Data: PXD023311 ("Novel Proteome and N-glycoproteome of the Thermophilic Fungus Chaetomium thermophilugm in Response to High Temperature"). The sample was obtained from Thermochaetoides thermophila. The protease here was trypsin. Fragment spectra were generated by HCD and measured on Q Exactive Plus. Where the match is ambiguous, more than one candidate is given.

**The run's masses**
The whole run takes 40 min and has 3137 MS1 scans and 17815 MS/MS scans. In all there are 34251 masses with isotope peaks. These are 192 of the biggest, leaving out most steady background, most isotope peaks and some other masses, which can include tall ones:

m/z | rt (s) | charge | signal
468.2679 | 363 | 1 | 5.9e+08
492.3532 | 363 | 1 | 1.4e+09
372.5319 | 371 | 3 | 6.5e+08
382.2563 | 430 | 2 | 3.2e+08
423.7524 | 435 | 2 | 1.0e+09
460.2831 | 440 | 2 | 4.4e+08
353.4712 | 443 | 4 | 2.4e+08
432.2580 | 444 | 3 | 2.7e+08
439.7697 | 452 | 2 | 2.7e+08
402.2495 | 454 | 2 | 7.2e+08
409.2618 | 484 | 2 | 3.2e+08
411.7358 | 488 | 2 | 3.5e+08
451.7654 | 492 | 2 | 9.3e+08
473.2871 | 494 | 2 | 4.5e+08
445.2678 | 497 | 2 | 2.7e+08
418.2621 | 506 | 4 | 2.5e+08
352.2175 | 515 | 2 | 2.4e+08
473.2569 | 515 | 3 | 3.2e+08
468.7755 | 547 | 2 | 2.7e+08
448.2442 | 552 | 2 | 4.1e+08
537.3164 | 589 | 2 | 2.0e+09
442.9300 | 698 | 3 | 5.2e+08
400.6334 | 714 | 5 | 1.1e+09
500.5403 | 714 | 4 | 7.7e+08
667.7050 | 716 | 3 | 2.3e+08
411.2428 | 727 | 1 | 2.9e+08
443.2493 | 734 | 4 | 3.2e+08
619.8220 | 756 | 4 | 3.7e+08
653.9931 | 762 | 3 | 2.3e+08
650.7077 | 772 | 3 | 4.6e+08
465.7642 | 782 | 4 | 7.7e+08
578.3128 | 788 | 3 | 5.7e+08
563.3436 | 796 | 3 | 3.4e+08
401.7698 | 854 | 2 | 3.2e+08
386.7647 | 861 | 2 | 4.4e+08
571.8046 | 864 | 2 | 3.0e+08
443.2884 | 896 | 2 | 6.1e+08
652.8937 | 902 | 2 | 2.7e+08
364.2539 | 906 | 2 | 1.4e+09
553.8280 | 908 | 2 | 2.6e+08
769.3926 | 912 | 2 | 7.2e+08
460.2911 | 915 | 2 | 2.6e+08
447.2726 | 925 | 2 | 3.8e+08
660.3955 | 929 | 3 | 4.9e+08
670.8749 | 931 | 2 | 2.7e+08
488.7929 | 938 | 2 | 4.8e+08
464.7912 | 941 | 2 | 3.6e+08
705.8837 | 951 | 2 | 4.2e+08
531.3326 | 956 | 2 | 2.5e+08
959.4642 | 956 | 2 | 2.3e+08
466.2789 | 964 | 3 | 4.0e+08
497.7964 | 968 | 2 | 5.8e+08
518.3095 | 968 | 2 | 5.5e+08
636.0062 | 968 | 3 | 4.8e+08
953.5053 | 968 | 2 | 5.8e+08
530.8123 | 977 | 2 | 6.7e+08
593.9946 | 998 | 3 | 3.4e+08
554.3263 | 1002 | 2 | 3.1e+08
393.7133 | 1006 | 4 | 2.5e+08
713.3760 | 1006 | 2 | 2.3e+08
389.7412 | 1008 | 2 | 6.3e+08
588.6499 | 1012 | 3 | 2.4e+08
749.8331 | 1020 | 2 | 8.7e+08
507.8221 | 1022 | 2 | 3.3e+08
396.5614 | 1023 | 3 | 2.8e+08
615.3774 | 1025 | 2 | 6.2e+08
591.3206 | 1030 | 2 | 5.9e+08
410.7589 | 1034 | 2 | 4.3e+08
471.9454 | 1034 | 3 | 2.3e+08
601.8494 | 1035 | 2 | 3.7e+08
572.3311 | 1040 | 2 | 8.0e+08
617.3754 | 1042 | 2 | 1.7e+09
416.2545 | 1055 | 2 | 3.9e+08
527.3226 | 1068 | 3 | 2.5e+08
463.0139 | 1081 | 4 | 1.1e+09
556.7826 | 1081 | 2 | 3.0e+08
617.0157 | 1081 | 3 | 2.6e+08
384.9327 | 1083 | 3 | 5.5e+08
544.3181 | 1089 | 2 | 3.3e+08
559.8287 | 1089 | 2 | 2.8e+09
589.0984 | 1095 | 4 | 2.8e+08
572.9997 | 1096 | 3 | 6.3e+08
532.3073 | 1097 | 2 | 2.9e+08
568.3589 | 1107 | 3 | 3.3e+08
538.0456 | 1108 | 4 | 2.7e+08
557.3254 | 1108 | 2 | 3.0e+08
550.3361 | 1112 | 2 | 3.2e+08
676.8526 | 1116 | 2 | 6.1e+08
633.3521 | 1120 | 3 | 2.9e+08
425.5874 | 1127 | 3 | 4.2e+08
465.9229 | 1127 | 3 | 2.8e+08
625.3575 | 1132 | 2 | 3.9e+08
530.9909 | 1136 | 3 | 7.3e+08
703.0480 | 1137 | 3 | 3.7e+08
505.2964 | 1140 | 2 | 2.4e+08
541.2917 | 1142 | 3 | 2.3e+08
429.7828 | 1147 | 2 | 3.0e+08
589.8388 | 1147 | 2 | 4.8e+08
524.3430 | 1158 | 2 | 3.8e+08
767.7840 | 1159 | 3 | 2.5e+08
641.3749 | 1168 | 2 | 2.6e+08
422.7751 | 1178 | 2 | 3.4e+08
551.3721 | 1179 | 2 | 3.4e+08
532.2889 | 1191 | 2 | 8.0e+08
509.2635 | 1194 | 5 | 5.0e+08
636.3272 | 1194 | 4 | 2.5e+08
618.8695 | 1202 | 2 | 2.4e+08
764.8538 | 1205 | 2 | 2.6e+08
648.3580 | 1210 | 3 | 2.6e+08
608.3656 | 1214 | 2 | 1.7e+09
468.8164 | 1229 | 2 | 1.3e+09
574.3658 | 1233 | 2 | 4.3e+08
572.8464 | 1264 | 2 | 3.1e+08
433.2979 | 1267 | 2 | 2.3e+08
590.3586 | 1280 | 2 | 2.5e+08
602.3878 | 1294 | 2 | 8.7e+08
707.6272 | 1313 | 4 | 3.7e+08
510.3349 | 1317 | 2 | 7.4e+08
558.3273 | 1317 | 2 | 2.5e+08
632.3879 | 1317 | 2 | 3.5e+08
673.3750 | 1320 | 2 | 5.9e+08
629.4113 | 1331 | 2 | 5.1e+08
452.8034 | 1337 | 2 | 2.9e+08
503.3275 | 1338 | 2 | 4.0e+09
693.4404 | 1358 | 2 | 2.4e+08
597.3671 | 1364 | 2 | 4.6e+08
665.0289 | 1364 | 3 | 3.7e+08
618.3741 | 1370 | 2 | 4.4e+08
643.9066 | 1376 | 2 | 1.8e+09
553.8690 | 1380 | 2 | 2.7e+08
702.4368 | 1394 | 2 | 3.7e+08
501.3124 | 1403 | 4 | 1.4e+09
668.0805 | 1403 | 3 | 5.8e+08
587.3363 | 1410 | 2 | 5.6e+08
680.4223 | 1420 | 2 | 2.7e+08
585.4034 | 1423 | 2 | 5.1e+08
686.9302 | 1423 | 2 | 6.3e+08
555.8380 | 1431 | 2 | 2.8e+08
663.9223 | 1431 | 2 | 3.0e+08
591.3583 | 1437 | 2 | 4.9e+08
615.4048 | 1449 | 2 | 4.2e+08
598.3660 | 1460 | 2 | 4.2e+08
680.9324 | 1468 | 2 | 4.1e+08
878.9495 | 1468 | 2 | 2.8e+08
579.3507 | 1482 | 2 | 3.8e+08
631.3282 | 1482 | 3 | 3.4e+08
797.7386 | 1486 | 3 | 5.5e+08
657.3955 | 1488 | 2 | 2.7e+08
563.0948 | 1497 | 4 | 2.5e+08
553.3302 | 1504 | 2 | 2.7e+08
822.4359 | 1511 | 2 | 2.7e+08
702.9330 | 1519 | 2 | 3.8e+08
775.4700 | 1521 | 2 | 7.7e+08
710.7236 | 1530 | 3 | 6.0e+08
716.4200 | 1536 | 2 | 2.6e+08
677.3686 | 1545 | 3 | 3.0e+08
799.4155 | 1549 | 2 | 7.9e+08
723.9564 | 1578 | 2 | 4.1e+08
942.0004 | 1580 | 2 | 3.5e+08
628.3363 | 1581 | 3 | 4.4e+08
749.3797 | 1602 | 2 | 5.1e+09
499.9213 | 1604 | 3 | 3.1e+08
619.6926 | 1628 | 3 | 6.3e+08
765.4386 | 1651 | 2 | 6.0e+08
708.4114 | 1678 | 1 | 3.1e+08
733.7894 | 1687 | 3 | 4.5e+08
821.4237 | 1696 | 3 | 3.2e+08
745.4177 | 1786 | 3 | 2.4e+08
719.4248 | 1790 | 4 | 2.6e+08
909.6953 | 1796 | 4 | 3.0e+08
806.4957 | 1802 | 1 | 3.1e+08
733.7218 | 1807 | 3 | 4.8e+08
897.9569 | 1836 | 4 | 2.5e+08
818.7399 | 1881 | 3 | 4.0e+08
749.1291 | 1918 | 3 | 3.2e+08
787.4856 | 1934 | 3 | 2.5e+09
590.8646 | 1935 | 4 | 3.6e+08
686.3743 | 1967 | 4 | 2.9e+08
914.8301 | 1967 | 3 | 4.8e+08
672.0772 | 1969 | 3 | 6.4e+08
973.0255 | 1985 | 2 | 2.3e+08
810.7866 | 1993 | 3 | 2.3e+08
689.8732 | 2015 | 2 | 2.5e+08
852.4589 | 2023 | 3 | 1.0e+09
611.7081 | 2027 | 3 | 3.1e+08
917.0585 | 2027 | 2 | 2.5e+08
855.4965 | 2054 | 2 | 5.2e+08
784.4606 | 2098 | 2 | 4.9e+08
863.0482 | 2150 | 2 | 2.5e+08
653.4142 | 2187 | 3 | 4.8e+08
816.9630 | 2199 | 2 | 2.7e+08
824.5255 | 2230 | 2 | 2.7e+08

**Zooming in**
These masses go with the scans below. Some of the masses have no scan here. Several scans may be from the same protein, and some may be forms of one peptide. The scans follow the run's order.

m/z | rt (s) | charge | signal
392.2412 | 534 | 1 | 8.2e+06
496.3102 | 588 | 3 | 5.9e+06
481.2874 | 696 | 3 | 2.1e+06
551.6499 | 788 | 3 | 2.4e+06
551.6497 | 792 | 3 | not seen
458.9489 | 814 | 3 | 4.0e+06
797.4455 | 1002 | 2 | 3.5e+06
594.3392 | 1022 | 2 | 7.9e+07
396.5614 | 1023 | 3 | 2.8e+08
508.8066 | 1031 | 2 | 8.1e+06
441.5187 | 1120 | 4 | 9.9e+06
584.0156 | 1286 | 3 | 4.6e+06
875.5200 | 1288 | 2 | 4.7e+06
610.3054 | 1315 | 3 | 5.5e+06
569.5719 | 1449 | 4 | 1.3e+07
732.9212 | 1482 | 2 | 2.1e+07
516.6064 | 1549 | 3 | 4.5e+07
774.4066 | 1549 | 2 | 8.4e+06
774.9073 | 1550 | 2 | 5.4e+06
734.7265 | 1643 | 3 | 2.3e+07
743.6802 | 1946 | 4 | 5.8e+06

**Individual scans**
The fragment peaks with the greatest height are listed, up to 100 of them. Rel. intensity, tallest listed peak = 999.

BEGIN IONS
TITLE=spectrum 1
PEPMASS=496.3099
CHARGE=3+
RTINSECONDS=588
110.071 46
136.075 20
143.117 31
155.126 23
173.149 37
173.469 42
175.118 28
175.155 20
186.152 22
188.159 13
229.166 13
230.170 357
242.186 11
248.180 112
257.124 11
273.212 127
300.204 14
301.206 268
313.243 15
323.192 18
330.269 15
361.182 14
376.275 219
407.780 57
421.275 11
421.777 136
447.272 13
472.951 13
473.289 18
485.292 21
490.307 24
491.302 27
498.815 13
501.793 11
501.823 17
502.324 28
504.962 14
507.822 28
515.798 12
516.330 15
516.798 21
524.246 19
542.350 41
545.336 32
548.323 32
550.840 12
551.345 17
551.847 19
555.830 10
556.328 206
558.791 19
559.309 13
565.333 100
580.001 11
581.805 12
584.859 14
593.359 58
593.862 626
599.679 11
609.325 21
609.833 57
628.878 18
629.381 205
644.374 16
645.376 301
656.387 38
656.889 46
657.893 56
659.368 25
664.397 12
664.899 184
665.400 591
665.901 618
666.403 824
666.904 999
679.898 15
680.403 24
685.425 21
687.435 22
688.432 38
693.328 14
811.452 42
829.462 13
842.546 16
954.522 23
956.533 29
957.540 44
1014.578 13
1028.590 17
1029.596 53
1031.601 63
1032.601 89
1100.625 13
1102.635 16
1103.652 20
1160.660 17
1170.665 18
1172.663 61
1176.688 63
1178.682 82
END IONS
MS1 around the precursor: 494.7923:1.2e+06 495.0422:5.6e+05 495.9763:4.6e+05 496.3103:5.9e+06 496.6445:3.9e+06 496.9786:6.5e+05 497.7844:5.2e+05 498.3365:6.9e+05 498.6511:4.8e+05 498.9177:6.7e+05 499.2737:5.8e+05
Best match: [+229.1629]-APSK[+229.1629]PGDK[+229.1629]
Probability correct: 99%
From: Vacuolar protein sorting/targeting protein 10 (CTHT_0009300, G0S0A2, Chaetomium thermophilum)
Ion assignments: y7²⁺ 593.862 | tag ion 230.170 | y4 645.376 | b1 301.206 | y1 376.275 | b7²⁺ 556.328 | b4²⁺ 421.777 | a1 273.212 | int PSK[+229.1629]PGD 811.452 | int PSK[+229.1629] 542.350 | y6²⁺ 545.336 | y3 548.323 | y2 491.302 | precursor-H2O³⁺ 490.307 | b3 485.292 | y2-H2O 473.289 | y4²⁺ 323.192 | y5²⁺ 501.823 | b4 842.546 | y7-H2O²⁺ 584.859 | b6²⁺ 498.815

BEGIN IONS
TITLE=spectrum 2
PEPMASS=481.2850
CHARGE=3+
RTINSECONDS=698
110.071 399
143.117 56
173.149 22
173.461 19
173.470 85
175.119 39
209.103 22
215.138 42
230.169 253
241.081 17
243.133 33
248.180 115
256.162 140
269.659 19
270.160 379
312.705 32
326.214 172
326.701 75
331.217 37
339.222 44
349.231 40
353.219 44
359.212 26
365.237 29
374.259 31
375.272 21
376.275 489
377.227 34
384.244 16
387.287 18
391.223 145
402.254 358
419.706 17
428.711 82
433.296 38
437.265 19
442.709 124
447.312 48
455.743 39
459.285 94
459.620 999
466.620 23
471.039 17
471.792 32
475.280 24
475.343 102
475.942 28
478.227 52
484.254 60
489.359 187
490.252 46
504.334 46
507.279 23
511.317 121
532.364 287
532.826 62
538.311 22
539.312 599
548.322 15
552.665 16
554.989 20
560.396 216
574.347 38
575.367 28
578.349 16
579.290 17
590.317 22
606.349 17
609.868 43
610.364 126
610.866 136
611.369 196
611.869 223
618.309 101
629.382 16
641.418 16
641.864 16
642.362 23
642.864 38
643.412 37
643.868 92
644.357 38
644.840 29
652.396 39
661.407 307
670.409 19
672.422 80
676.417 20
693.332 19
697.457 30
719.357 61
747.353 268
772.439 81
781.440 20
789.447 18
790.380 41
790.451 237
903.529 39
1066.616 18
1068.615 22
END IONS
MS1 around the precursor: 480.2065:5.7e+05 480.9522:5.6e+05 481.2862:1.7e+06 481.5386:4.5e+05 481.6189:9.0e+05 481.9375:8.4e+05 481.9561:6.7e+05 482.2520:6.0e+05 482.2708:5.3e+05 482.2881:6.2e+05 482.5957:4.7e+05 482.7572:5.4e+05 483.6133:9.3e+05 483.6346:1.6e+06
Best match: [+229.1629]-TAHLEEGVK[+229.1629]
Probability correct: 99%
From: Septin-type G domain-containing protein (CTHT_0011000, G0S0R8, Chaetomium thermophilum)
Ion assignments: b3 539.312 | y1 376.275 | immonium H 110.071 | b3²⁺ 270.160 | b2 402.254 | y4 661.407 | y3 532.364 | tag ion 230.169 | y5 790.451 | b5²⁺ 391.223 | a3 511.317 | y2 475.343 | y5-H2O 772.439 | b4²⁺ 326.701 | b7²⁺ 484.254 | int LE-CO 215.138 | b4 652.396 | y6 903.529 | b6²⁺ 455.743 | b1 331.217 | int LE 243.133 | a2 374.259 | precursor-H2O³⁺ 475.280 | int AH 209.103 | b5 781.440 | b2-H2O 384.244

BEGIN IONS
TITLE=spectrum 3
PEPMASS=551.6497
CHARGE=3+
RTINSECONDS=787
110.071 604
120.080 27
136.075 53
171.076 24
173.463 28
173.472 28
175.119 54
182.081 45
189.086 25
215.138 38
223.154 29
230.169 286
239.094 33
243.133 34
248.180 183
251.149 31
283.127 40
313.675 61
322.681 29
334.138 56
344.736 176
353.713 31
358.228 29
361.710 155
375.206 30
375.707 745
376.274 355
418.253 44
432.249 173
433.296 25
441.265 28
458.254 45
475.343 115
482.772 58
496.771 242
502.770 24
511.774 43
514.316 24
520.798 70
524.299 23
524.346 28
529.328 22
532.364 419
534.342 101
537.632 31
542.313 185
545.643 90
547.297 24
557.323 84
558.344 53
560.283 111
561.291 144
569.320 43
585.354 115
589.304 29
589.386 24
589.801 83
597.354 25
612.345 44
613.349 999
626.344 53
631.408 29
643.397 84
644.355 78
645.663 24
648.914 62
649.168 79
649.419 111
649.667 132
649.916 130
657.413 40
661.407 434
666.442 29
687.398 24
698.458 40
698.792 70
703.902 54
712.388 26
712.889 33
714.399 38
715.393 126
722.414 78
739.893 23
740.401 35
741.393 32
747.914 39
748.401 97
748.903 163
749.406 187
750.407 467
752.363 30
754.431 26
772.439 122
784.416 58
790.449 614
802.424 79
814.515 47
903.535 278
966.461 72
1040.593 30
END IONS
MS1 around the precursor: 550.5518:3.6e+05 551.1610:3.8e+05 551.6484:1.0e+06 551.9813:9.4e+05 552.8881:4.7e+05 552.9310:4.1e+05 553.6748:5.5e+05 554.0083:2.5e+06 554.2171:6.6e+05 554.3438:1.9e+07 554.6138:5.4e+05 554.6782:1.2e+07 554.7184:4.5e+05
Compared with scan 2, this peptide measures about 211.09 Da heavier. Recurring here: that scan's y1, y2, y3, y4, y5 and y6. Moved by the same mass, divided by the ion's charge: that scan's b1 to 542.313 (b3 here), b2 to 613.349 (b4 here), b3 to 750.407 (b5 here), b3²⁺ to 375.707 (b5²⁺ here), b4²⁺ to 432.249 (b6²⁺ here).
Best match: [+229.1629]-PNTAHLEEGVK[+229.1629]
Probability correct: 99%
From: Septin-type G domain-containing protein (CTHT_0011000, G0S0R8, Chaetomium thermophilum)
Ion assignments: b4 613.349 | b5²⁺ 375.707 | y5 790.449 | immonium H 110.071 | b5 750.407 | y4 661.407 | y3 532.364 | y1 376.274 | tag ion 230.169 | y6 903.535 | b7²⁺ 496.771 | b3 542.313 | b6²⁺ 432.249 | b8²⁺ 561.291 | y5-H2O 772.439 | a4 585.354 | y2 475.343 | precursor-H2O³⁺ 545.643 | y4-H2O 643.397 | b9²⁺ 589.801 | a5 722.414 | y7²⁺ 520.798 | int LE-CO 215.138 | int LE 243.133 | int HL 251.149 | y7 1040.593 | int HL-CO 223.154 | b2 441.265 | a3 514.316 | b3-H2O 524.299

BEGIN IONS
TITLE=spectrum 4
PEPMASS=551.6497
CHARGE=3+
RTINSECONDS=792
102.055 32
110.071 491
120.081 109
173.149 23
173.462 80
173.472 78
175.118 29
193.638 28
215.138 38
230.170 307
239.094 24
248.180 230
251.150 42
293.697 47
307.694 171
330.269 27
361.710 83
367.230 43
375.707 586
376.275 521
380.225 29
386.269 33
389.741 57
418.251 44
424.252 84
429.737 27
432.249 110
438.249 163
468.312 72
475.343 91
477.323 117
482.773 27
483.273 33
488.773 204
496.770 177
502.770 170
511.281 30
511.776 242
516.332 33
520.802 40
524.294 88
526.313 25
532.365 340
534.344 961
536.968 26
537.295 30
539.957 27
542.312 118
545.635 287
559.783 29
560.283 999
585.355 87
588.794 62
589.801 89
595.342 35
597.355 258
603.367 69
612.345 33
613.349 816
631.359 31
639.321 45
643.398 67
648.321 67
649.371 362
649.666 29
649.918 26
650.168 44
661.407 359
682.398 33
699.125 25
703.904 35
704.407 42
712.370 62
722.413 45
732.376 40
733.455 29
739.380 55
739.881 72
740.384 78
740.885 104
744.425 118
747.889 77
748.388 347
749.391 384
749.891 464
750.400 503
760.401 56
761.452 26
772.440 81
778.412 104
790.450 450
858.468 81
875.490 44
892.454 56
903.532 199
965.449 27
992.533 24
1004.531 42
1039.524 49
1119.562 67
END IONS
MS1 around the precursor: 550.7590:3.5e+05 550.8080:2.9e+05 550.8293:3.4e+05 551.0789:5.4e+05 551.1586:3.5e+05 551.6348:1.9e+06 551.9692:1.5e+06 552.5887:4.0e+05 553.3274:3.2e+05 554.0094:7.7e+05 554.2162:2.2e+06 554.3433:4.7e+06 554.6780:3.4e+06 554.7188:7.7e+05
Same precursor as scan 3 and at about the same time. Recurring here: that scan's b9²⁺, y1, y2, y3, y4, y5, y6 and y7²⁺.
Best match: [+229.1629]-PNTAHLEEGVK[+229.1629]
Probability correct: 99%
From: Septin-type G domain-containing protein (CTHT_0011000, G0S0R8, Chaetomium thermophilum)
Ion assignments: b4 613.349 | b5²⁺ 375.707 | y1 376.275 | immonium H 110.071 | y5 790.450 | y4 661.407 | y3 532.365 | tag ion 230.170 | y6 903.532 | b7²⁺ 496.770 | b3 542.312 | b6²⁺ 432.249 | y2 475.343 | b9²⁺ 589.801 | a4 585.355 | y5-H2O 772.440 | y4-H2O 643.398 | y7²⁺ 520.802 | b4-H2O 595.342 | immonium E 102.055 | b7 992.533

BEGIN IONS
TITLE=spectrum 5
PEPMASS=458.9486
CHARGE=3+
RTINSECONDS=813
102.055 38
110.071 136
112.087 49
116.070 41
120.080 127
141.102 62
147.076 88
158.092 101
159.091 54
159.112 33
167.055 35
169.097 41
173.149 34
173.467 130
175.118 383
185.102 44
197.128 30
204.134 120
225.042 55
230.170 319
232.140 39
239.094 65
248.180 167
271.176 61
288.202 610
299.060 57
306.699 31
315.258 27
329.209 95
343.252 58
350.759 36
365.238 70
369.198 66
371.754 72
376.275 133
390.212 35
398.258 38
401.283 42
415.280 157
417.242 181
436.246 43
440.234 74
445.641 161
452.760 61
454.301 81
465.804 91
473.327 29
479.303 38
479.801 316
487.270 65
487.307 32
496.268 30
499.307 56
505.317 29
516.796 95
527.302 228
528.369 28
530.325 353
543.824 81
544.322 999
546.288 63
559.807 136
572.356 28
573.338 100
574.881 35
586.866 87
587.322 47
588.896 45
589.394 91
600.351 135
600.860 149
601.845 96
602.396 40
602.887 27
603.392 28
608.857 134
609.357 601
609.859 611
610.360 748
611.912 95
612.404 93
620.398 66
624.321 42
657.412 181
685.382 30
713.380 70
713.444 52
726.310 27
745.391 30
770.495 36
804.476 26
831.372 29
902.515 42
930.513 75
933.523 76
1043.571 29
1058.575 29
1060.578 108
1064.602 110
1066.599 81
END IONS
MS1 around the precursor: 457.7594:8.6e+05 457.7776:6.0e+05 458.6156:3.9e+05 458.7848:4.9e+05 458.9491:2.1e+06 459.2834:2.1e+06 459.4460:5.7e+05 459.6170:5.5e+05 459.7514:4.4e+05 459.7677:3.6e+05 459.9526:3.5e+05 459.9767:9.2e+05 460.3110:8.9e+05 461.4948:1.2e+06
Best match: [+229.1629]-LK[+229.1629]EEQ[+0.9840]LR
Probability correct: 99%
From: Septin-type G domain-containing protein (CTHT_0011000, G0S0R8, Chaetomium thermophilum)
Ion assignments: b5²⁺ 544.322 | y2 288.202 | y1 175.118 | tag ion 230.170 | b4²⁺ 479.801 | y3 417.242 | b3²⁺ 415.280 | b6²⁺ 600.860 | y1-NH3 158.092 | y6²⁺ 516.796 | y4 546.288 | y2-NH3 271.176 | b1 343.252 | immonium R-NH3 112.087 | immonium E 102.055 | b2²⁺ 350.759 | int K[+229.1629]EEQ[+0.9840] 745.391 | a1 315.258

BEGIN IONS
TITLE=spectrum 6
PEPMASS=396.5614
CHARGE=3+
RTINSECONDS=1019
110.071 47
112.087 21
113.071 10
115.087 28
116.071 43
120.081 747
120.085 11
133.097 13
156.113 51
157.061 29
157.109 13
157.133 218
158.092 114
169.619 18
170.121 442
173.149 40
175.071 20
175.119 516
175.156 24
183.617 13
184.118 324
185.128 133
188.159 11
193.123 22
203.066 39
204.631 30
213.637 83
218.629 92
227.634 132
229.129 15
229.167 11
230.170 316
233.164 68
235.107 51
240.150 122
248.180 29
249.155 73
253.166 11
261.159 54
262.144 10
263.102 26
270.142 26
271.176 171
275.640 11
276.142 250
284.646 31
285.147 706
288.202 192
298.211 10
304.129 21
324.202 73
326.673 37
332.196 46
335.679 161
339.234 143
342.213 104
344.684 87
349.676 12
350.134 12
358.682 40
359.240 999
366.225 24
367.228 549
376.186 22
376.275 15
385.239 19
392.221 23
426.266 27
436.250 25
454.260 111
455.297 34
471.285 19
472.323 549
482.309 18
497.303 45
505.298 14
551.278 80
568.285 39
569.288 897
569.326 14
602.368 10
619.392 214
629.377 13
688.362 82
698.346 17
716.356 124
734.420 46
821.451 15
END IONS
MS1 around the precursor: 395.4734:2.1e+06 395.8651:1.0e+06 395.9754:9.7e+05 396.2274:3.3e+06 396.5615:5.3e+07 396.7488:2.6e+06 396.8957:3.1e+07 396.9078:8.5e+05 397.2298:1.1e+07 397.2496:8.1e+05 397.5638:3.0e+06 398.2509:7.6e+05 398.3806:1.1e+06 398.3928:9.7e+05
Best match: [+229.1629]-HSDFLAIR
Probability correct: 99%
From: Septin-type G domain-containing protein (CTHT_0011000, G0S0R8, Chaetomium thermophilum)
Ion assignments: y3 359.240 | b3 569.288 | immonium F 120.081 | b3²⁺ 285.147 | b1 367.228 | y4 472.323 | y1 175.119 | b1²⁺ 184.118 | tag ion 230.170 | b3-H2O²⁺ 276.142 | int LA-CO 157.133 | y5 619.392 | y2 288.202 | y2-NH3 271.176 | a1 339.234 | int LA 185.128 | b2²⁺ 227.634 | b4 716.356 | y1-NH3 158.092 | b2 454.260 | y3-NH3 342.213 | b2-H2O²⁺ 218.629 | a4 688.362 | b3-H2O 551.278 | int FL-CO 233.164 | int FL 261.159 | int DF-CO 235.107 | immonium H 110.071 | int FLA 332.196 | y6 734.420 | b4²⁺ 358.682 | int SD 203.066 | y4-NH3 455.297 | a2 426.266 | int DF 263.102 | b2-H2O 436.250 | int DFL 376.186 | immonium R-NH3 112.087 | int SD-CO 175.071 | b4-H2O 698.346 | y7 821.451 | y1-H2O 157.109 | int SDF 350.134 | b4-H2O²⁺ 349.676 | y5-NH3 602.368 | int LAI 298.211

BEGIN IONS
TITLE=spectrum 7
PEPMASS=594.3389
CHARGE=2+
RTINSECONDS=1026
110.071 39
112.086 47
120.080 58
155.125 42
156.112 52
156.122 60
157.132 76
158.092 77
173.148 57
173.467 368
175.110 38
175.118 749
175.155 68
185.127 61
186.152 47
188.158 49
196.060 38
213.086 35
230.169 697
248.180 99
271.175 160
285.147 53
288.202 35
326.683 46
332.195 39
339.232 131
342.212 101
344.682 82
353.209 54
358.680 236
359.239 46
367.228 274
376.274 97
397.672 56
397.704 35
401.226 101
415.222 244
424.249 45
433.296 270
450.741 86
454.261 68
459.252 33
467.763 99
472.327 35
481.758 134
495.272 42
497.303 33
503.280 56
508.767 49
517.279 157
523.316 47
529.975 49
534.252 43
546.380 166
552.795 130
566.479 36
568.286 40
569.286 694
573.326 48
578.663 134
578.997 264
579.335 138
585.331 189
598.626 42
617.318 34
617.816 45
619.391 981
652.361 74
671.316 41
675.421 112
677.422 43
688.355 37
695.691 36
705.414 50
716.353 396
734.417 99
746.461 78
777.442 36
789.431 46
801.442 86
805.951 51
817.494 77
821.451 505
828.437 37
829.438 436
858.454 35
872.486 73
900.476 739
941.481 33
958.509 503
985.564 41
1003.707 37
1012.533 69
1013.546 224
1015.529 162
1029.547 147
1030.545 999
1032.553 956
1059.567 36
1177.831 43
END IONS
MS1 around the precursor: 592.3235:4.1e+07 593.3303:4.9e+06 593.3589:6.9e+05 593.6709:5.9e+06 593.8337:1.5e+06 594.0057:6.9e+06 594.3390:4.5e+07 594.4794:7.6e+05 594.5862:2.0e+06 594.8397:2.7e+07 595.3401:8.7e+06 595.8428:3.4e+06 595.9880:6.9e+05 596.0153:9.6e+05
The same neutral mass as scan 6, in a different charge state and at about the same time. The peaks in common include that scan's b4²⁺, y1, y2, y3, y4, y5, y6 and y7.
Best match: [+229.1629]-HSDFLAIR
Probability correct: 99%
From: Septin-type G domain-containing protein (CTHT_0011000, G0S0R8, Chaetomium thermophilum)
Ion assignments: y5 619.391 | y1 175.118 | b6 900.476 | tag ion 230.169 | b3 569.286 | y7 821.451 | b5 829.438 | b4 716.353 | b1 367.228 | b5²⁺ 415.222 | b4²⁺ 358.680 | precursor-H2O²⁺ 585.331 | y2-NH3 271.175 | a1 339.232 | y3-NH3 342.212 | y6 734.417 | b6²⁺ 450.741 | a5 801.442 | y1-NH3 158.092 | int LA-CO 157.132 | a6 872.486 | b2 454.261 | int LA 185.127 | immonium F 120.080 | immonium R-NH3 112.086 | y3 359.239 | int FLA 332.195 | immonium H 110.071 | a4 688.355 | y4 472.327 | y2 288.202

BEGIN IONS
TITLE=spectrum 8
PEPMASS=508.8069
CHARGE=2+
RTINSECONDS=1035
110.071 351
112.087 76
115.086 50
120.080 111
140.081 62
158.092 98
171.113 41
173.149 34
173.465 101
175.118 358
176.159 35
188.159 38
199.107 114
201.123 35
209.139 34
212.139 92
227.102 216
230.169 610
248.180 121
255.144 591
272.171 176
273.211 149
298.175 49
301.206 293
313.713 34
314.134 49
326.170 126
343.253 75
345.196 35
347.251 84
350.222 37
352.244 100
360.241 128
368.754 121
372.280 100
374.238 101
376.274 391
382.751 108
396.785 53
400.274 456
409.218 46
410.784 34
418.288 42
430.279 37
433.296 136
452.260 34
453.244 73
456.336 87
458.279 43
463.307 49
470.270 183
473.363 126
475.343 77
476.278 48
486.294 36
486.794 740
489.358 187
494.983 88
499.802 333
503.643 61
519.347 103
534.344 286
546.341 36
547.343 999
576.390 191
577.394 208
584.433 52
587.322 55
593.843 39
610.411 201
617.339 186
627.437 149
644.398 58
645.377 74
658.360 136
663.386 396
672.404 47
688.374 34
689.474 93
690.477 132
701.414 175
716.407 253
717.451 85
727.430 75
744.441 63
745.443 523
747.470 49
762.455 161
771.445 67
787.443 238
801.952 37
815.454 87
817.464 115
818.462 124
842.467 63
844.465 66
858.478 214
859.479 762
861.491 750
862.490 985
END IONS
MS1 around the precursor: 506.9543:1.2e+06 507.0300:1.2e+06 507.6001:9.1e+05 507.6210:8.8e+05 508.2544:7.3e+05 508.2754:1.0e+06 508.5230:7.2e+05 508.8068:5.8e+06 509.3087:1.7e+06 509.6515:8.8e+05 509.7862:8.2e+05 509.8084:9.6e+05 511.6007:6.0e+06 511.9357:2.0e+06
Best match: [+229.1629]-AVFPTPR
Probability correct: 99%
From: Vacuolar protein sorting/targeting protein 10 (CTHT_0009300, G0S0A2, Chaetomium thermophilum)
Ion assignments: b3 547.343 | tag ion 230.169 | y2-NH3 255.144 | b5 745.443 | b2 400.274 | y1 175.118 | precursor-H2O²⁺ 499.802 | b1 301.206 | y6 716.407 | y5 617.339 | y4 470.270 | y2 272.171 | a1 273.211 | immonium F 120.080 | a3 519.347 | a2 372.280 | y1-NH3 158.092 | a5 717.451 | immonium R-NH3 112.087 | b5-H2O 727.430 | y4-NH3 453.244 | b4 644.398 | y4-H2O 452.260

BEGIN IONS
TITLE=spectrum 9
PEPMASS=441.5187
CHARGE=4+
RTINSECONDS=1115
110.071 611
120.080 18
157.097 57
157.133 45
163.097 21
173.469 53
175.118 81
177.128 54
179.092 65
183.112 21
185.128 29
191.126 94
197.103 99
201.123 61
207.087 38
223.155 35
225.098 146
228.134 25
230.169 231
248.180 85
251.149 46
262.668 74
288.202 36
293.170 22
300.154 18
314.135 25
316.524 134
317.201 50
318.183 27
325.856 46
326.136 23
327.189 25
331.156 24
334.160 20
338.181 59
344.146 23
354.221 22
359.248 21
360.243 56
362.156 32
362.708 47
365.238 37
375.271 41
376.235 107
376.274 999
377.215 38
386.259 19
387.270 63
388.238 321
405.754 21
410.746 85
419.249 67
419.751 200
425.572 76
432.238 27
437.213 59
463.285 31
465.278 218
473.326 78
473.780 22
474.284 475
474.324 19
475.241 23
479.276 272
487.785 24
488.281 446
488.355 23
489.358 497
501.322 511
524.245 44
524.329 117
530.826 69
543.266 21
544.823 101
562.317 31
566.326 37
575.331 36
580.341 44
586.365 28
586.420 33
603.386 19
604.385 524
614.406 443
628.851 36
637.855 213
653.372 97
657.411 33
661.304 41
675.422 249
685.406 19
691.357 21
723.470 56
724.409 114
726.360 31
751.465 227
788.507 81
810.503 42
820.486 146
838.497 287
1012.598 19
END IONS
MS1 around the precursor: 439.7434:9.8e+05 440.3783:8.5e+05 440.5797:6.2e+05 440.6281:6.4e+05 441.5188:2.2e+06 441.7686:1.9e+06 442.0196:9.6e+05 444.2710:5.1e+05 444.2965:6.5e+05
Best match: [+229.1629]-SALLHSHLADLK[+229.1629]
Probability correct: 99%
From: Septin-type G domain-containing protein (CTHT_0011000, G0S0R8, Chaetomium thermophilum)
Ion assignments: y1 376.274 | immonium H 110.071 | y3 604.385 | b3 501.322 | y2 489.358 | b7²⁺ 488.281 | b4 614.406 | b2 388.238 | b6 838.497 | b7-H2O²⁺ 479.276 | y4 675.422 | tag ion 230.169 | b5 751.465 | b10²⁺ 637.855 | b6²⁺ 419.751 | b6-H2O 820.486 | int HS 225.098 | b5²⁺ 376.235 | b8²⁺ 544.823 | int HS-CO 197.103 | b6-H2O²⁺ 410.746 | y5 788.507 | a3 473.326 | b10³⁺ 425.572 | int LHS 338.181 | int HLAD 437.213 | a5 723.470 | a2 360.243 | b1 317.201 | int LH 251.149 | b7³⁺ 325.856 | int AL-CO 157.133 | b9²⁺ 580.341 | a6 810.503 | int HS-H2O 207.087 | y8-H2O²⁺ 566.326 | b10-H2O²⁺ 628.851 | y8²⁺ 575.331 | int LH-CO 223.155 | y4-H2O 657.411 | int HSH 362.156 | y6²⁺ 463.285 | int AL 185.128 | int HSH-H2O 344.146 | int LHSH 475.241 | y1-NH3 359.248 | y7 1012.598 | int LAD 300.154

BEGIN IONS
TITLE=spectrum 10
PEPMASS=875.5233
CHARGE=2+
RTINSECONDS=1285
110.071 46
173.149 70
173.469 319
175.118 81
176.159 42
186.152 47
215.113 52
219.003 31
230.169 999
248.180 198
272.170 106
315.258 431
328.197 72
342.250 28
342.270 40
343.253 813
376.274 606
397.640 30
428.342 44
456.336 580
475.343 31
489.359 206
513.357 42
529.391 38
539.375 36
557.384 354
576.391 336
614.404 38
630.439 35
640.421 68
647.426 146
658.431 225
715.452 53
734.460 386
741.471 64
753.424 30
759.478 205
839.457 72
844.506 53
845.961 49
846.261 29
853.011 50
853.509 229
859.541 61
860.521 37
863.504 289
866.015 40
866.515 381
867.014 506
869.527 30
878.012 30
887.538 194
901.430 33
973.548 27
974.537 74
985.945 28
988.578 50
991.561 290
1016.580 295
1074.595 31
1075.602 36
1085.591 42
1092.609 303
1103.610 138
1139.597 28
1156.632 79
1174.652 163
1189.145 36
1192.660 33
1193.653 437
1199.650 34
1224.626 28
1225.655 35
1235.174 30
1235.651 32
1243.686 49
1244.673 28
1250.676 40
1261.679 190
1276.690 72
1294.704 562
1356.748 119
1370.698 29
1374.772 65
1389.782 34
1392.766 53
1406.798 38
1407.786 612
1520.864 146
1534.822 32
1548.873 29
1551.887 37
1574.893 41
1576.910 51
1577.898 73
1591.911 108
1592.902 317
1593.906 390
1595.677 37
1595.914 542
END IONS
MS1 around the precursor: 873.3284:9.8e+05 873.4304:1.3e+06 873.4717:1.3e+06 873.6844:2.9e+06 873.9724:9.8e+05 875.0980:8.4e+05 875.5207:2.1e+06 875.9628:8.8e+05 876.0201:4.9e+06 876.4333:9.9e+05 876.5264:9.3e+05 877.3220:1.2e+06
Best match: [+229.1629]-ILTTTQESASLK[+229.1629]
Probability correct: 99%
From: Vacuolar protein sorting/targeting protein 10 (CTHT_0009300, G0S0A2, Chaetomium thermophilum)
Ion assignments: tag ion 230.169 | b1 343.253 | y11 1407.786 | y1 376.274 | b2 456.336 | y10 1294.704 | precursor-NH3²⁺ 867.014 | y9 1193.653 | a1 315.258 | y5 734.460 | precursor-H2O²⁺ 866.515 | b3 557.384 | y3 576.391 | y8 1092.609 | b7 1016.580 | y7 991.561 | y6 863.504 | b4 658.431 | y2 489.359 | b5 759.478 | b6 887.538 | b10 1261.679 | b9 1174.652 | y4 647.426 | b8 1103.610 | b11-H2O 1356.748 | b9-H2O 1156.632 | y7-NH3 974.537 | y10-H2O 1276.690 | b4-H2O 640.421 | b11 1374.772 | b5-H2O 741.471 | a6 859.541 | a2 428.342 | a3 529.391 | b3-H2O 539.375 | y8-H2O+i 1075.602 | a4 630.439 | y11-H2O 1389.782 | y8-H2O 1074.595 | b6-H2O 869.527 | y7-H2O 973.548

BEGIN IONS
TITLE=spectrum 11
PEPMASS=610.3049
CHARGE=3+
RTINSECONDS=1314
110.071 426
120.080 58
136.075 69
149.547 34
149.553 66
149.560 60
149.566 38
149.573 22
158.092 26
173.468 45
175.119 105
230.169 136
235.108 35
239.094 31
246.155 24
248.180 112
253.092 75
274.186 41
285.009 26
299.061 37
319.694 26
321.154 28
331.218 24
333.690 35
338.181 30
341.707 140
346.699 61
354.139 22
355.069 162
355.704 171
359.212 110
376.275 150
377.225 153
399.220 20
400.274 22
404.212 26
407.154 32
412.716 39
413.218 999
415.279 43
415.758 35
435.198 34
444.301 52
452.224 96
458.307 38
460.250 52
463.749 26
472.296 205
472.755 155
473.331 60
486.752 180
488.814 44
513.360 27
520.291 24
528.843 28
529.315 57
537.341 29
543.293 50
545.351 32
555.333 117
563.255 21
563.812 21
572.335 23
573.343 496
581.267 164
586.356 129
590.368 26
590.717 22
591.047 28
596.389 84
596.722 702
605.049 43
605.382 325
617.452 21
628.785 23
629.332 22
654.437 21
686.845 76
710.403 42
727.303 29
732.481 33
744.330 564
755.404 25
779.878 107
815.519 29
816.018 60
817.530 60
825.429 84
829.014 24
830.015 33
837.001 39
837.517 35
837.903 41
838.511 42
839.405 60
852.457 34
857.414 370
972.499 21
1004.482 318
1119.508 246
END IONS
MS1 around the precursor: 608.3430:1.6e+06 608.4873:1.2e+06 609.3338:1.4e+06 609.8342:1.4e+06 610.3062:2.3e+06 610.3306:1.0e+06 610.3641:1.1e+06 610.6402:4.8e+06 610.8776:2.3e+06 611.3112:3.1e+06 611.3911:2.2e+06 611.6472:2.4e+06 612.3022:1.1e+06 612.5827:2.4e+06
Best match: [+229.1629]-EITHDFLYENYR
Probability correct: 99%
From: Septin-type G domain-containing protein (CTHT_0011000, G0S0R8, Chaetomium thermophilum)
Ion assignments: b5²⁺ 413.218 | y5 744.330 | b3 573.343 | immonium H 110.071 | y6 857.414 | y7 1004.482 | y8 1119.508 | b2 472.296 | b6²⁺ 486.752 | b4²⁺ 355.704 | y4 581.267 | tag ion 230.169 | b3-H2O 555.333 | b1 359.212 | y1 175.119 | y3 452.224 | b5 825.429 | int HD 253.092 | immonium Y 136.075 | b4-H2O²⁺ 346.699 | y6-H2O 839.405 | immonium F 120.080 | a2 444.301 | b7²⁺ 543.293 | b4 710.403 | y3-NH3 435.198 | int YEN 407.154 | a3 545.351 | y2 338.181 | y5-NH3 727.303 | y2-NH3 321.154 | b5-H2O²⁺ 404.212 | y1-NH3 158.092 | a1 331.218 | y9²⁺ 628.785 | int THD 354.139 | b6 972.499 | y4-H2O 563.255

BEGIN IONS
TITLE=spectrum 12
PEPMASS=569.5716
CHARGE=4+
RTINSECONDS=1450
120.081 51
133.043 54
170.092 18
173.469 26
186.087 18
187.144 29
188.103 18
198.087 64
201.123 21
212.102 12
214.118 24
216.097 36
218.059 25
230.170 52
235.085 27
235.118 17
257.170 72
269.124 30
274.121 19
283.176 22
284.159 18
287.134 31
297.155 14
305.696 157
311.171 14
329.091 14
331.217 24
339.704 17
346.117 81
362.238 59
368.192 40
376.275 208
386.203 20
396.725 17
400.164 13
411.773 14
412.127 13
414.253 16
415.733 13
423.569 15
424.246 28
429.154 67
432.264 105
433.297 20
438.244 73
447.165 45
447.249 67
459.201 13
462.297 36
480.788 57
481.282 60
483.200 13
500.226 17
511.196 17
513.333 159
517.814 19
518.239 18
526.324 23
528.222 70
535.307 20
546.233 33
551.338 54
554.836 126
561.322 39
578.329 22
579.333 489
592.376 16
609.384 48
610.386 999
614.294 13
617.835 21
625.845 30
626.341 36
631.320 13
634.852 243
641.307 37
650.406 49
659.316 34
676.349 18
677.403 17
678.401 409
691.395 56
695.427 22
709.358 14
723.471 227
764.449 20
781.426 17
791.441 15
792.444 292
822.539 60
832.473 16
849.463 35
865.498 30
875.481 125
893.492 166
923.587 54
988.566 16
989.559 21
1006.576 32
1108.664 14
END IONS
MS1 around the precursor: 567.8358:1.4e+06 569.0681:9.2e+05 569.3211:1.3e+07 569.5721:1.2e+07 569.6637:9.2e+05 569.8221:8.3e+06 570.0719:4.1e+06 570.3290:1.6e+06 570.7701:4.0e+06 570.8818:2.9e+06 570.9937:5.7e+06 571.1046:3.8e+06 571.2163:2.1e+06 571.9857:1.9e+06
Best match: [+229.1629]-TTFVNTLC[+57.0215]GQTVLPHK[+229.1629] as its M+1 isotope
Probability correct: 99%
From: Septin-type G domain-containing protein (CTHT_0011000, G0S0R8, Chaetomium thermophilum)
Ion assignments: y3 610.386 | b3 579.333 | b4 678.401 | b5 792.444 | y9²⁺ 634.852 | y4 723.471 | y1 376.275 | b6 893.492 | y2 513.333 | y3²⁺ 305.696 | y8²⁺ 554.836 | b6-H2O 875.481 | b2 432.264 | int C[+57.0215]GQ 346.117 | y2²⁺ 257.170 | int NT-H2O 198.087 | y5 822.539 | y4²⁺ 362.238 | y10²⁺ 691.395 | a3 551.338 | y6 923.587 | immonium C(cam) 133.043 | tag ion 230.170 | immonium F 120.081 | a4 650.406 | int C[+57.0215]GQT 447.165 | b3-H2O 561.322 | int NT 216.097 | y9-NH3²⁺ 626.341 | y6²⁺ 462.297 | b7 1006.576 | int GQT 287.134 | y9-H2O²⁺ 625.845 | int GQT-H2O 269.124 | a6 865.498 | int C[+57.0215]G 218.059 | b1 331.217 | int VN 214.118 | y7²⁺ 526.324 | int TV 201.123 | a5 764.449 | int GQTV 386.203 | int LC[+57.0215] 274.121 | y7-NH3²⁺ 517.814 | int NT-CO 188.103 | int GQ 186.087 | int PH 235.118 | b2-H2O 414.253 | b7-H2O 988.566 | y3-H2O 592.376 | y9³⁺ 423.569 | y8 1108.664 | y5²⁺ 411.773 | int LC[+57.0215]GQ 459.201

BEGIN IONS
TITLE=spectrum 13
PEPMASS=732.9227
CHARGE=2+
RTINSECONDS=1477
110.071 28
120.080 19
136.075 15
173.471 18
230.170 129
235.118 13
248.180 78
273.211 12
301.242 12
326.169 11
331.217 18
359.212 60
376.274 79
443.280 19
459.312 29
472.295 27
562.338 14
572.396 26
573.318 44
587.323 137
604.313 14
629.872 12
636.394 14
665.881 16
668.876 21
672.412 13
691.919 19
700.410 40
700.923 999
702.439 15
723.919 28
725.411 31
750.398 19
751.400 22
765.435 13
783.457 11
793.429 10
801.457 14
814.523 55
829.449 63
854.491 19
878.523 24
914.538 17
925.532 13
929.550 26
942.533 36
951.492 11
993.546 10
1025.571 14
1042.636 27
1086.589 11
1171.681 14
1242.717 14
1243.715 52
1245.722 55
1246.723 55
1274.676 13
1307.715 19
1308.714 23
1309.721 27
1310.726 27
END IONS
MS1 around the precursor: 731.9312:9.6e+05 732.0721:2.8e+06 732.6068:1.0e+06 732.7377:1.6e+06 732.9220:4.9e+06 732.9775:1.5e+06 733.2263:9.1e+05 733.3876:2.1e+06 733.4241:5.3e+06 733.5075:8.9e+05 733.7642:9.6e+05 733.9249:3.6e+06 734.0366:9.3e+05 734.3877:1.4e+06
Best match: [+229.1629]-ELDIELM[+15.9949]K[+229.1629]
Probability correct: 99%
From: Septin-type G domain-containing protein (CTHT_0011000, G0S0R8, Chaetomium thermophilum)
Ion assignments: precursor-CH4SO²⁺ 700.923 | b3 587.323 | tag ion 230.170 | y1 376.274 | b5 829.449 | b1 359.212 | y5-CH4SO 814.523 | b4 700.410 | b6 942.533 | y2-CH4SO 459.312 | precursor-H2O²⁺ 723.919 | y7-CH4SO 1042.636 | b2 472.295 | y6-CH4SO 929.550 | y3-CH4SO 572.396 | y5 878.523 | a1 331.217 | a6 914.538 | a5 801.457 | b7-CH4SO 1025.571 | y3 636.394 | a4 672.412 | y4 765.435 | y6 993.546

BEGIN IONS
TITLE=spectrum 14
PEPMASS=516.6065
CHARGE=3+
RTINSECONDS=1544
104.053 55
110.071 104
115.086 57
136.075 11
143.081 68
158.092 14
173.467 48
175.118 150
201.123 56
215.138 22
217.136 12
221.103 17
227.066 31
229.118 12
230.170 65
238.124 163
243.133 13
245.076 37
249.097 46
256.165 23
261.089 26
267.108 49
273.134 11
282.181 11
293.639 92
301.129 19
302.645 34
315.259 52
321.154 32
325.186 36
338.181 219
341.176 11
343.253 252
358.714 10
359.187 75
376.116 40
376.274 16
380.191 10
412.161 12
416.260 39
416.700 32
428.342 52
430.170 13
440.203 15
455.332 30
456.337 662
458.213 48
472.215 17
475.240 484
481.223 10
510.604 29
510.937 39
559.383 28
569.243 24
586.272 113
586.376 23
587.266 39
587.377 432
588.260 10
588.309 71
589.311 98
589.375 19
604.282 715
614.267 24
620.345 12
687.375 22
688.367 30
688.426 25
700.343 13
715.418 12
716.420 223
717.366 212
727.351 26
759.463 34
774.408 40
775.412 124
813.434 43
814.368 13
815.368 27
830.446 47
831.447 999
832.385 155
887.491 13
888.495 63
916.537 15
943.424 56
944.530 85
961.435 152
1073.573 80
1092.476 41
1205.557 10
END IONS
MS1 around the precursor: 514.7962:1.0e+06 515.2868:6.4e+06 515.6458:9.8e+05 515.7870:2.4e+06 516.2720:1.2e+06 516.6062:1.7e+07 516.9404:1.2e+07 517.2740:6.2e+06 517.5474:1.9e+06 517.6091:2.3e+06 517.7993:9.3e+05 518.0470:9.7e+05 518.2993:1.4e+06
Best match: [+229.1629]-LIMEDIEHYR
Probability correct: 99%
From: Septin-type G domain-containing protein (CTHT_0011000, G0S0R8, Chaetomium thermophilum)
Ion assignments: b5 831.447 | y4 604.282 | b2 456.337 | y3 475.240 | b3 587.377 | b1 343.253 | b4 716.420 | y2 338.181 | y5 717.366 | y3²⁺ 238.124 | y6 832.385 | y7 961.435 | y1 175.118 | y4-H2O 586.272 | immonium H 110.071 | y4-H2O²⁺ 293.639 | b6 944.530 | b7 1073.573 | y5²⁺ 359.187 | tag ion 230.170 | int DI-CO 201.123 | y7-H2O 943.424 | immonium M 104.053 | a2 428.342 | a1 315.259 | int EH 267.108 | y3-NH3 458.213 | int EH-H2O 249.097 | b5-H2O 813.434 | y8 1092.476 | precursor²⁺ 774.408 | int MED 376.116 | precursor-H2O³⁺+i 510.937 | int ED 245.076 | y4²⁺ 302.645 | y2-NH3 321.154 | y6²⁺ 416.700 | int ED-H2O 227.066 | precursor-H2O³⁺ 510.604 | a3 559.383 | y6-NH3 815.368 | int ME 261.089 | a4 688.426 | int IE-CO 215.138 | int HY 301.129 | y7-H2O²⁺ 472.215 | a6 916.537 | y1-NH3 158.092 | int IE 243.133 | int EHY 430.170 | y5-NH3 700.343 | int EHY-H2O 412.161 | int DI 229.118 | immonium Y 136.075 | int HY-CO 273.134 | y7²⁺ 481.223 | y9 1205.557 | int IEH 380.191

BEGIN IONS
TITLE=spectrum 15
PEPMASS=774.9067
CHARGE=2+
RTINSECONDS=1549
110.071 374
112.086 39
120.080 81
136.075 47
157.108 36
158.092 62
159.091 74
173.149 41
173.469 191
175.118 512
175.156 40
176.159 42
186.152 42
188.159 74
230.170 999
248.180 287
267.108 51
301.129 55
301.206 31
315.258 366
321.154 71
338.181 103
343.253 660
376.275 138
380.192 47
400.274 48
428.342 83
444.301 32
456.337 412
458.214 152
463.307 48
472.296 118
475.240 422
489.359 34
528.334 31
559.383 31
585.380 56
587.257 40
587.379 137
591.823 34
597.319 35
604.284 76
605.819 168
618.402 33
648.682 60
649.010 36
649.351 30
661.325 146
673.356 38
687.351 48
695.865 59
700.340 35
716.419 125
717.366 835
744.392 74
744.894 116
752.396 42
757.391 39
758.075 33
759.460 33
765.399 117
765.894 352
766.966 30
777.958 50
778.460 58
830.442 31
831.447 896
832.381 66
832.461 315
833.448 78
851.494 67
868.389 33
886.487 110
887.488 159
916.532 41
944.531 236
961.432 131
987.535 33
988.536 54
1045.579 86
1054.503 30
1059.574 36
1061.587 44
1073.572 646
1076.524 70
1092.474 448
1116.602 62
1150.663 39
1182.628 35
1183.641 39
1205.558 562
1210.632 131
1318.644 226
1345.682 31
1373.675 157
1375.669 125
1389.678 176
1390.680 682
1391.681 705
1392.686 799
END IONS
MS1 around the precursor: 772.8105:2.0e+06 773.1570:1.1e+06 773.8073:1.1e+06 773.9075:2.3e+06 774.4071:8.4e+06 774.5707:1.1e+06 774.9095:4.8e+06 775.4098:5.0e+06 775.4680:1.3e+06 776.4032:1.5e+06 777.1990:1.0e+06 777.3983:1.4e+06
Best match: [+229.1629]-LIMEDIEHYR as its M+1 isotope
Probability correct: 99%
From: Septin-type G domain-containing protein (CTHT_0011000, G0S0R8, Chaetomium thermophilum)
Ion assignments: tag ion 230.170 | b5 831.447 | y5 717.366 | b1 343.253 | b7 1073.572 | y9 1205.558 | y1 175.118 | y8 1092.474 | y3 475.240 | b2 456.337 | immonium H 110.071 | a1 315.258 | precursor-NH3²⁺ 765.894 | b6 944.531 | b8²⁺ 605.819 | y3-NH3 458.214 | b3 587.379 | y7 961.432 | b8 1210.632 | b4 716.419 | precursor-H2O²⁺ 765.399 | y2 338.181 | a7 1045.579 | a2 428.342 | y4 604.284 | y2-NH3 321.154 | y1-NH3 158.092 | int HY 301.129 | int EH 267.108 | b9²⁺ 687.351 | int IEH 380.192 | immonium Y 136.075 | a6 916.532 | y4-NH3 587.257 | a8+i 1183.641 | immonium R-NH3 112.086 | y1-H2O 157.108 | y5-NH3 700.340 | a8 1182.628 | a3 559.383

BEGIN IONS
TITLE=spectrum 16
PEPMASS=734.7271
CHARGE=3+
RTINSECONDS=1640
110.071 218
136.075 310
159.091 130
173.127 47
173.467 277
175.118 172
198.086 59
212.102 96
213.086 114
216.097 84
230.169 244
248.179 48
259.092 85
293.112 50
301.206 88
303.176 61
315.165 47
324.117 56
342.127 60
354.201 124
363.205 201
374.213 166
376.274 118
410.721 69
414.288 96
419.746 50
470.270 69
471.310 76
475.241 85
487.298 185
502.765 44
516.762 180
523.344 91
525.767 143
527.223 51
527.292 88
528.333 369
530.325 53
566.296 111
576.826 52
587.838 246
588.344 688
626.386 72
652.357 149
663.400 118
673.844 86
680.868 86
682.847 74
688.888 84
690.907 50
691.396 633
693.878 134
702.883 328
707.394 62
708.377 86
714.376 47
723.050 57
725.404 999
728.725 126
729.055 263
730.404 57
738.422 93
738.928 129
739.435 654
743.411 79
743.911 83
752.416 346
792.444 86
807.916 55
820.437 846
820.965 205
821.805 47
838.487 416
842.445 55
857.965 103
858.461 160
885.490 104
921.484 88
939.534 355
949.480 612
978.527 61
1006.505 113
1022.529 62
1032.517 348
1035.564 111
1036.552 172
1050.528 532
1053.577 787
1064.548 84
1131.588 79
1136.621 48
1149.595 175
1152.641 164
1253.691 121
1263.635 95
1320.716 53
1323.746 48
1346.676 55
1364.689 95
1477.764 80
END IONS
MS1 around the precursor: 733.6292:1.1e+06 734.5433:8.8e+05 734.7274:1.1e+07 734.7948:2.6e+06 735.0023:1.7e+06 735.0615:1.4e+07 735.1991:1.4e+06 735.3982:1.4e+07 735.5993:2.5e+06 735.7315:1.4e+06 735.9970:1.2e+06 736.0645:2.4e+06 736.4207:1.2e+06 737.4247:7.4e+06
Best match: [+229.1629]-ALGGYEETVNTLHTLAQR
Probability correct: 99%
From: Putative FAD binding protein (CTHT_0038400, G0S8K4, Chaetomium thermophilum)
Ion assignments: y6 725.404 | b6 820.437 | y9 1053.577 | y5 588.344 | b5 691.396 | b7 949.480 | b8 1050.528 | y7 838.487 | b4 528.333 | y8 939.534 | b8-H2O 1032.517 | immonium Y 136.075 | precursor-NH3³⁺ 729.055 | tag ion 230.169 | immonium H 110.071 | y6²⁺ 363.205 | y4 487.298 | b9 1149.595 | y1 175.118 | y9-NH3 1036.552 | y3 374.213 | y10 1152.641 | precursor-H2O³⁺ 728.725 | y6-H2O²⁺ 354.201 | y11 1253.691 | a5 663.400 | y9-H2O 1035.564 | b2 414.288 | b10 1263.635 | b11 1364.689 | y9²⁺ 527.292 | b1 301.206 | a7 921.484 | a6 792.444 | y6-NH3 708.377 | int EE 259.092 | int NT 216.097 | b12 1477.764 | b9-H2O 1131.588 | b3 471.310 | y8²⁺ 470.270 | y6-H2O 707.394 | a8 1022.529 | y2 303.176 | int NT-H2O 198.086 | b13²⁺ 807.916 | b11-H2O 1346.676 | y10²⁺ 576.826 | y7²⁺ 419.746 | int YE 293.112 | int TVN 315.165

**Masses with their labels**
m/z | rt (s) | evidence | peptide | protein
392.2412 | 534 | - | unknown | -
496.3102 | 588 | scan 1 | [+229.1629]-APSK[+229.1629]PGDK[+229.1629] | Vacuolar protein sorting/targeting protein 10 (G0S0A2)
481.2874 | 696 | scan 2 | [+229.1629]-TAHLEEGVK[+229.1629] | Septin-type G domain-containing protein (G0S0R8)
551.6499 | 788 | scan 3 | [+229.1629]-PNTAHLEEGVK[+229.1629] | Septin-type G domain-containing protein (G0S0R8)
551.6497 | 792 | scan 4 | [+229.1629]-PNTAHLEEGVK[+229.1629] | Septin-type G domain-containing protein (G0S0R8)
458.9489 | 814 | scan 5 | [+229.1629]-LK[+229.1629]EEQ[+0.9840]LR | Septin-type G domain-containing protein (G0S0R8)
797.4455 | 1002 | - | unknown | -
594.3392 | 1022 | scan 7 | [+229.1629]-HSDFLAIR | Septin-type G domain-containing protein (G0S0R8)
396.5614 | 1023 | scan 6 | [+229.1629]-HSDFLAIR | Septin-type G domain-containing protein (G0S0R8)
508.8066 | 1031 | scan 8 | [+229.1629]-AVFPTPR | Vacuolar protein sorting/targeting protein 10 (G0S0A2)
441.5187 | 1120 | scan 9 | [+229.1629]-SALLHSHLADLK[+229.1629] | Septin-type G domain-containing protein (G0S0R8)
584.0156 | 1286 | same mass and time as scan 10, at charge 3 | [+229.1629]-ILTTTQESASLK[+229.1629] | Vacuolar protein sorting/targeting protein 10 (G0S0A2)
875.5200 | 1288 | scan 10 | [+229.1629]-ILTTTQESASLK[+229.1629] | Vacuolar protein sorting/targeting protein 10 (G0S0A2)
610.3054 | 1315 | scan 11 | [+229.1629]-EITHDFLYENYR | Septin-type G domain-containing protein (G0S0R8)
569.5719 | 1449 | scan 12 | [+229.1629]-TTFVNTLC[+57.0215]GQTVLPHK[+229.1629] as its M+1 isotope | Septin-type G domain-containing protein (G0S0R8)
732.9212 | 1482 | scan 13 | [+229.1629]-ELDIELM[+15.9949]K[+229.1629] | Septin-type G domain-containing protein (G0S0R8)
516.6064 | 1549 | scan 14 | [+229.1629]-LIMEDIEHYR | Septin-type G domain-containing protein (G0S0R8)
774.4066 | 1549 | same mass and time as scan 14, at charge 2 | [+229.1629]-LIMEDIEHYR | Septin-type G domain-containing protein (G0S0R8)
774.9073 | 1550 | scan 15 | [+229.1629]-LIMEDIEHYR as its M+1 isotope | Septin-type G domain-containing protein (G0S0R8)
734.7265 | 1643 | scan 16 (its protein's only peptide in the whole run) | [+229.1629]-ALGGYEETVNTLHTLAQR | Putative FAD binding protein (G0S8K4) (rests on one peptide)
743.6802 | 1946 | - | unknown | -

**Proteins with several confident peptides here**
- Scans 1, 8 and 10: 3 peptides of Vacuolar protein sorting/targeting protein 10 (CTHT_0009300, G0S0A2, Chaetomium thermophilum). These scans cover residues 285-291, 519-530 and 803-810 of its 1528 residues.
- Scans 2, 3, 4, 5, 6, 7, 9, 11, 12, 13, 14 and 15: 9 peptides of Septin-type G domain-containing protein (CTHT_0011000, G0S0R8, Chaetomium thermophilum). These scans cover residues 33-48, 53-63, 148-155, 184-193, 256-287 and 317-323 of its 397 residues.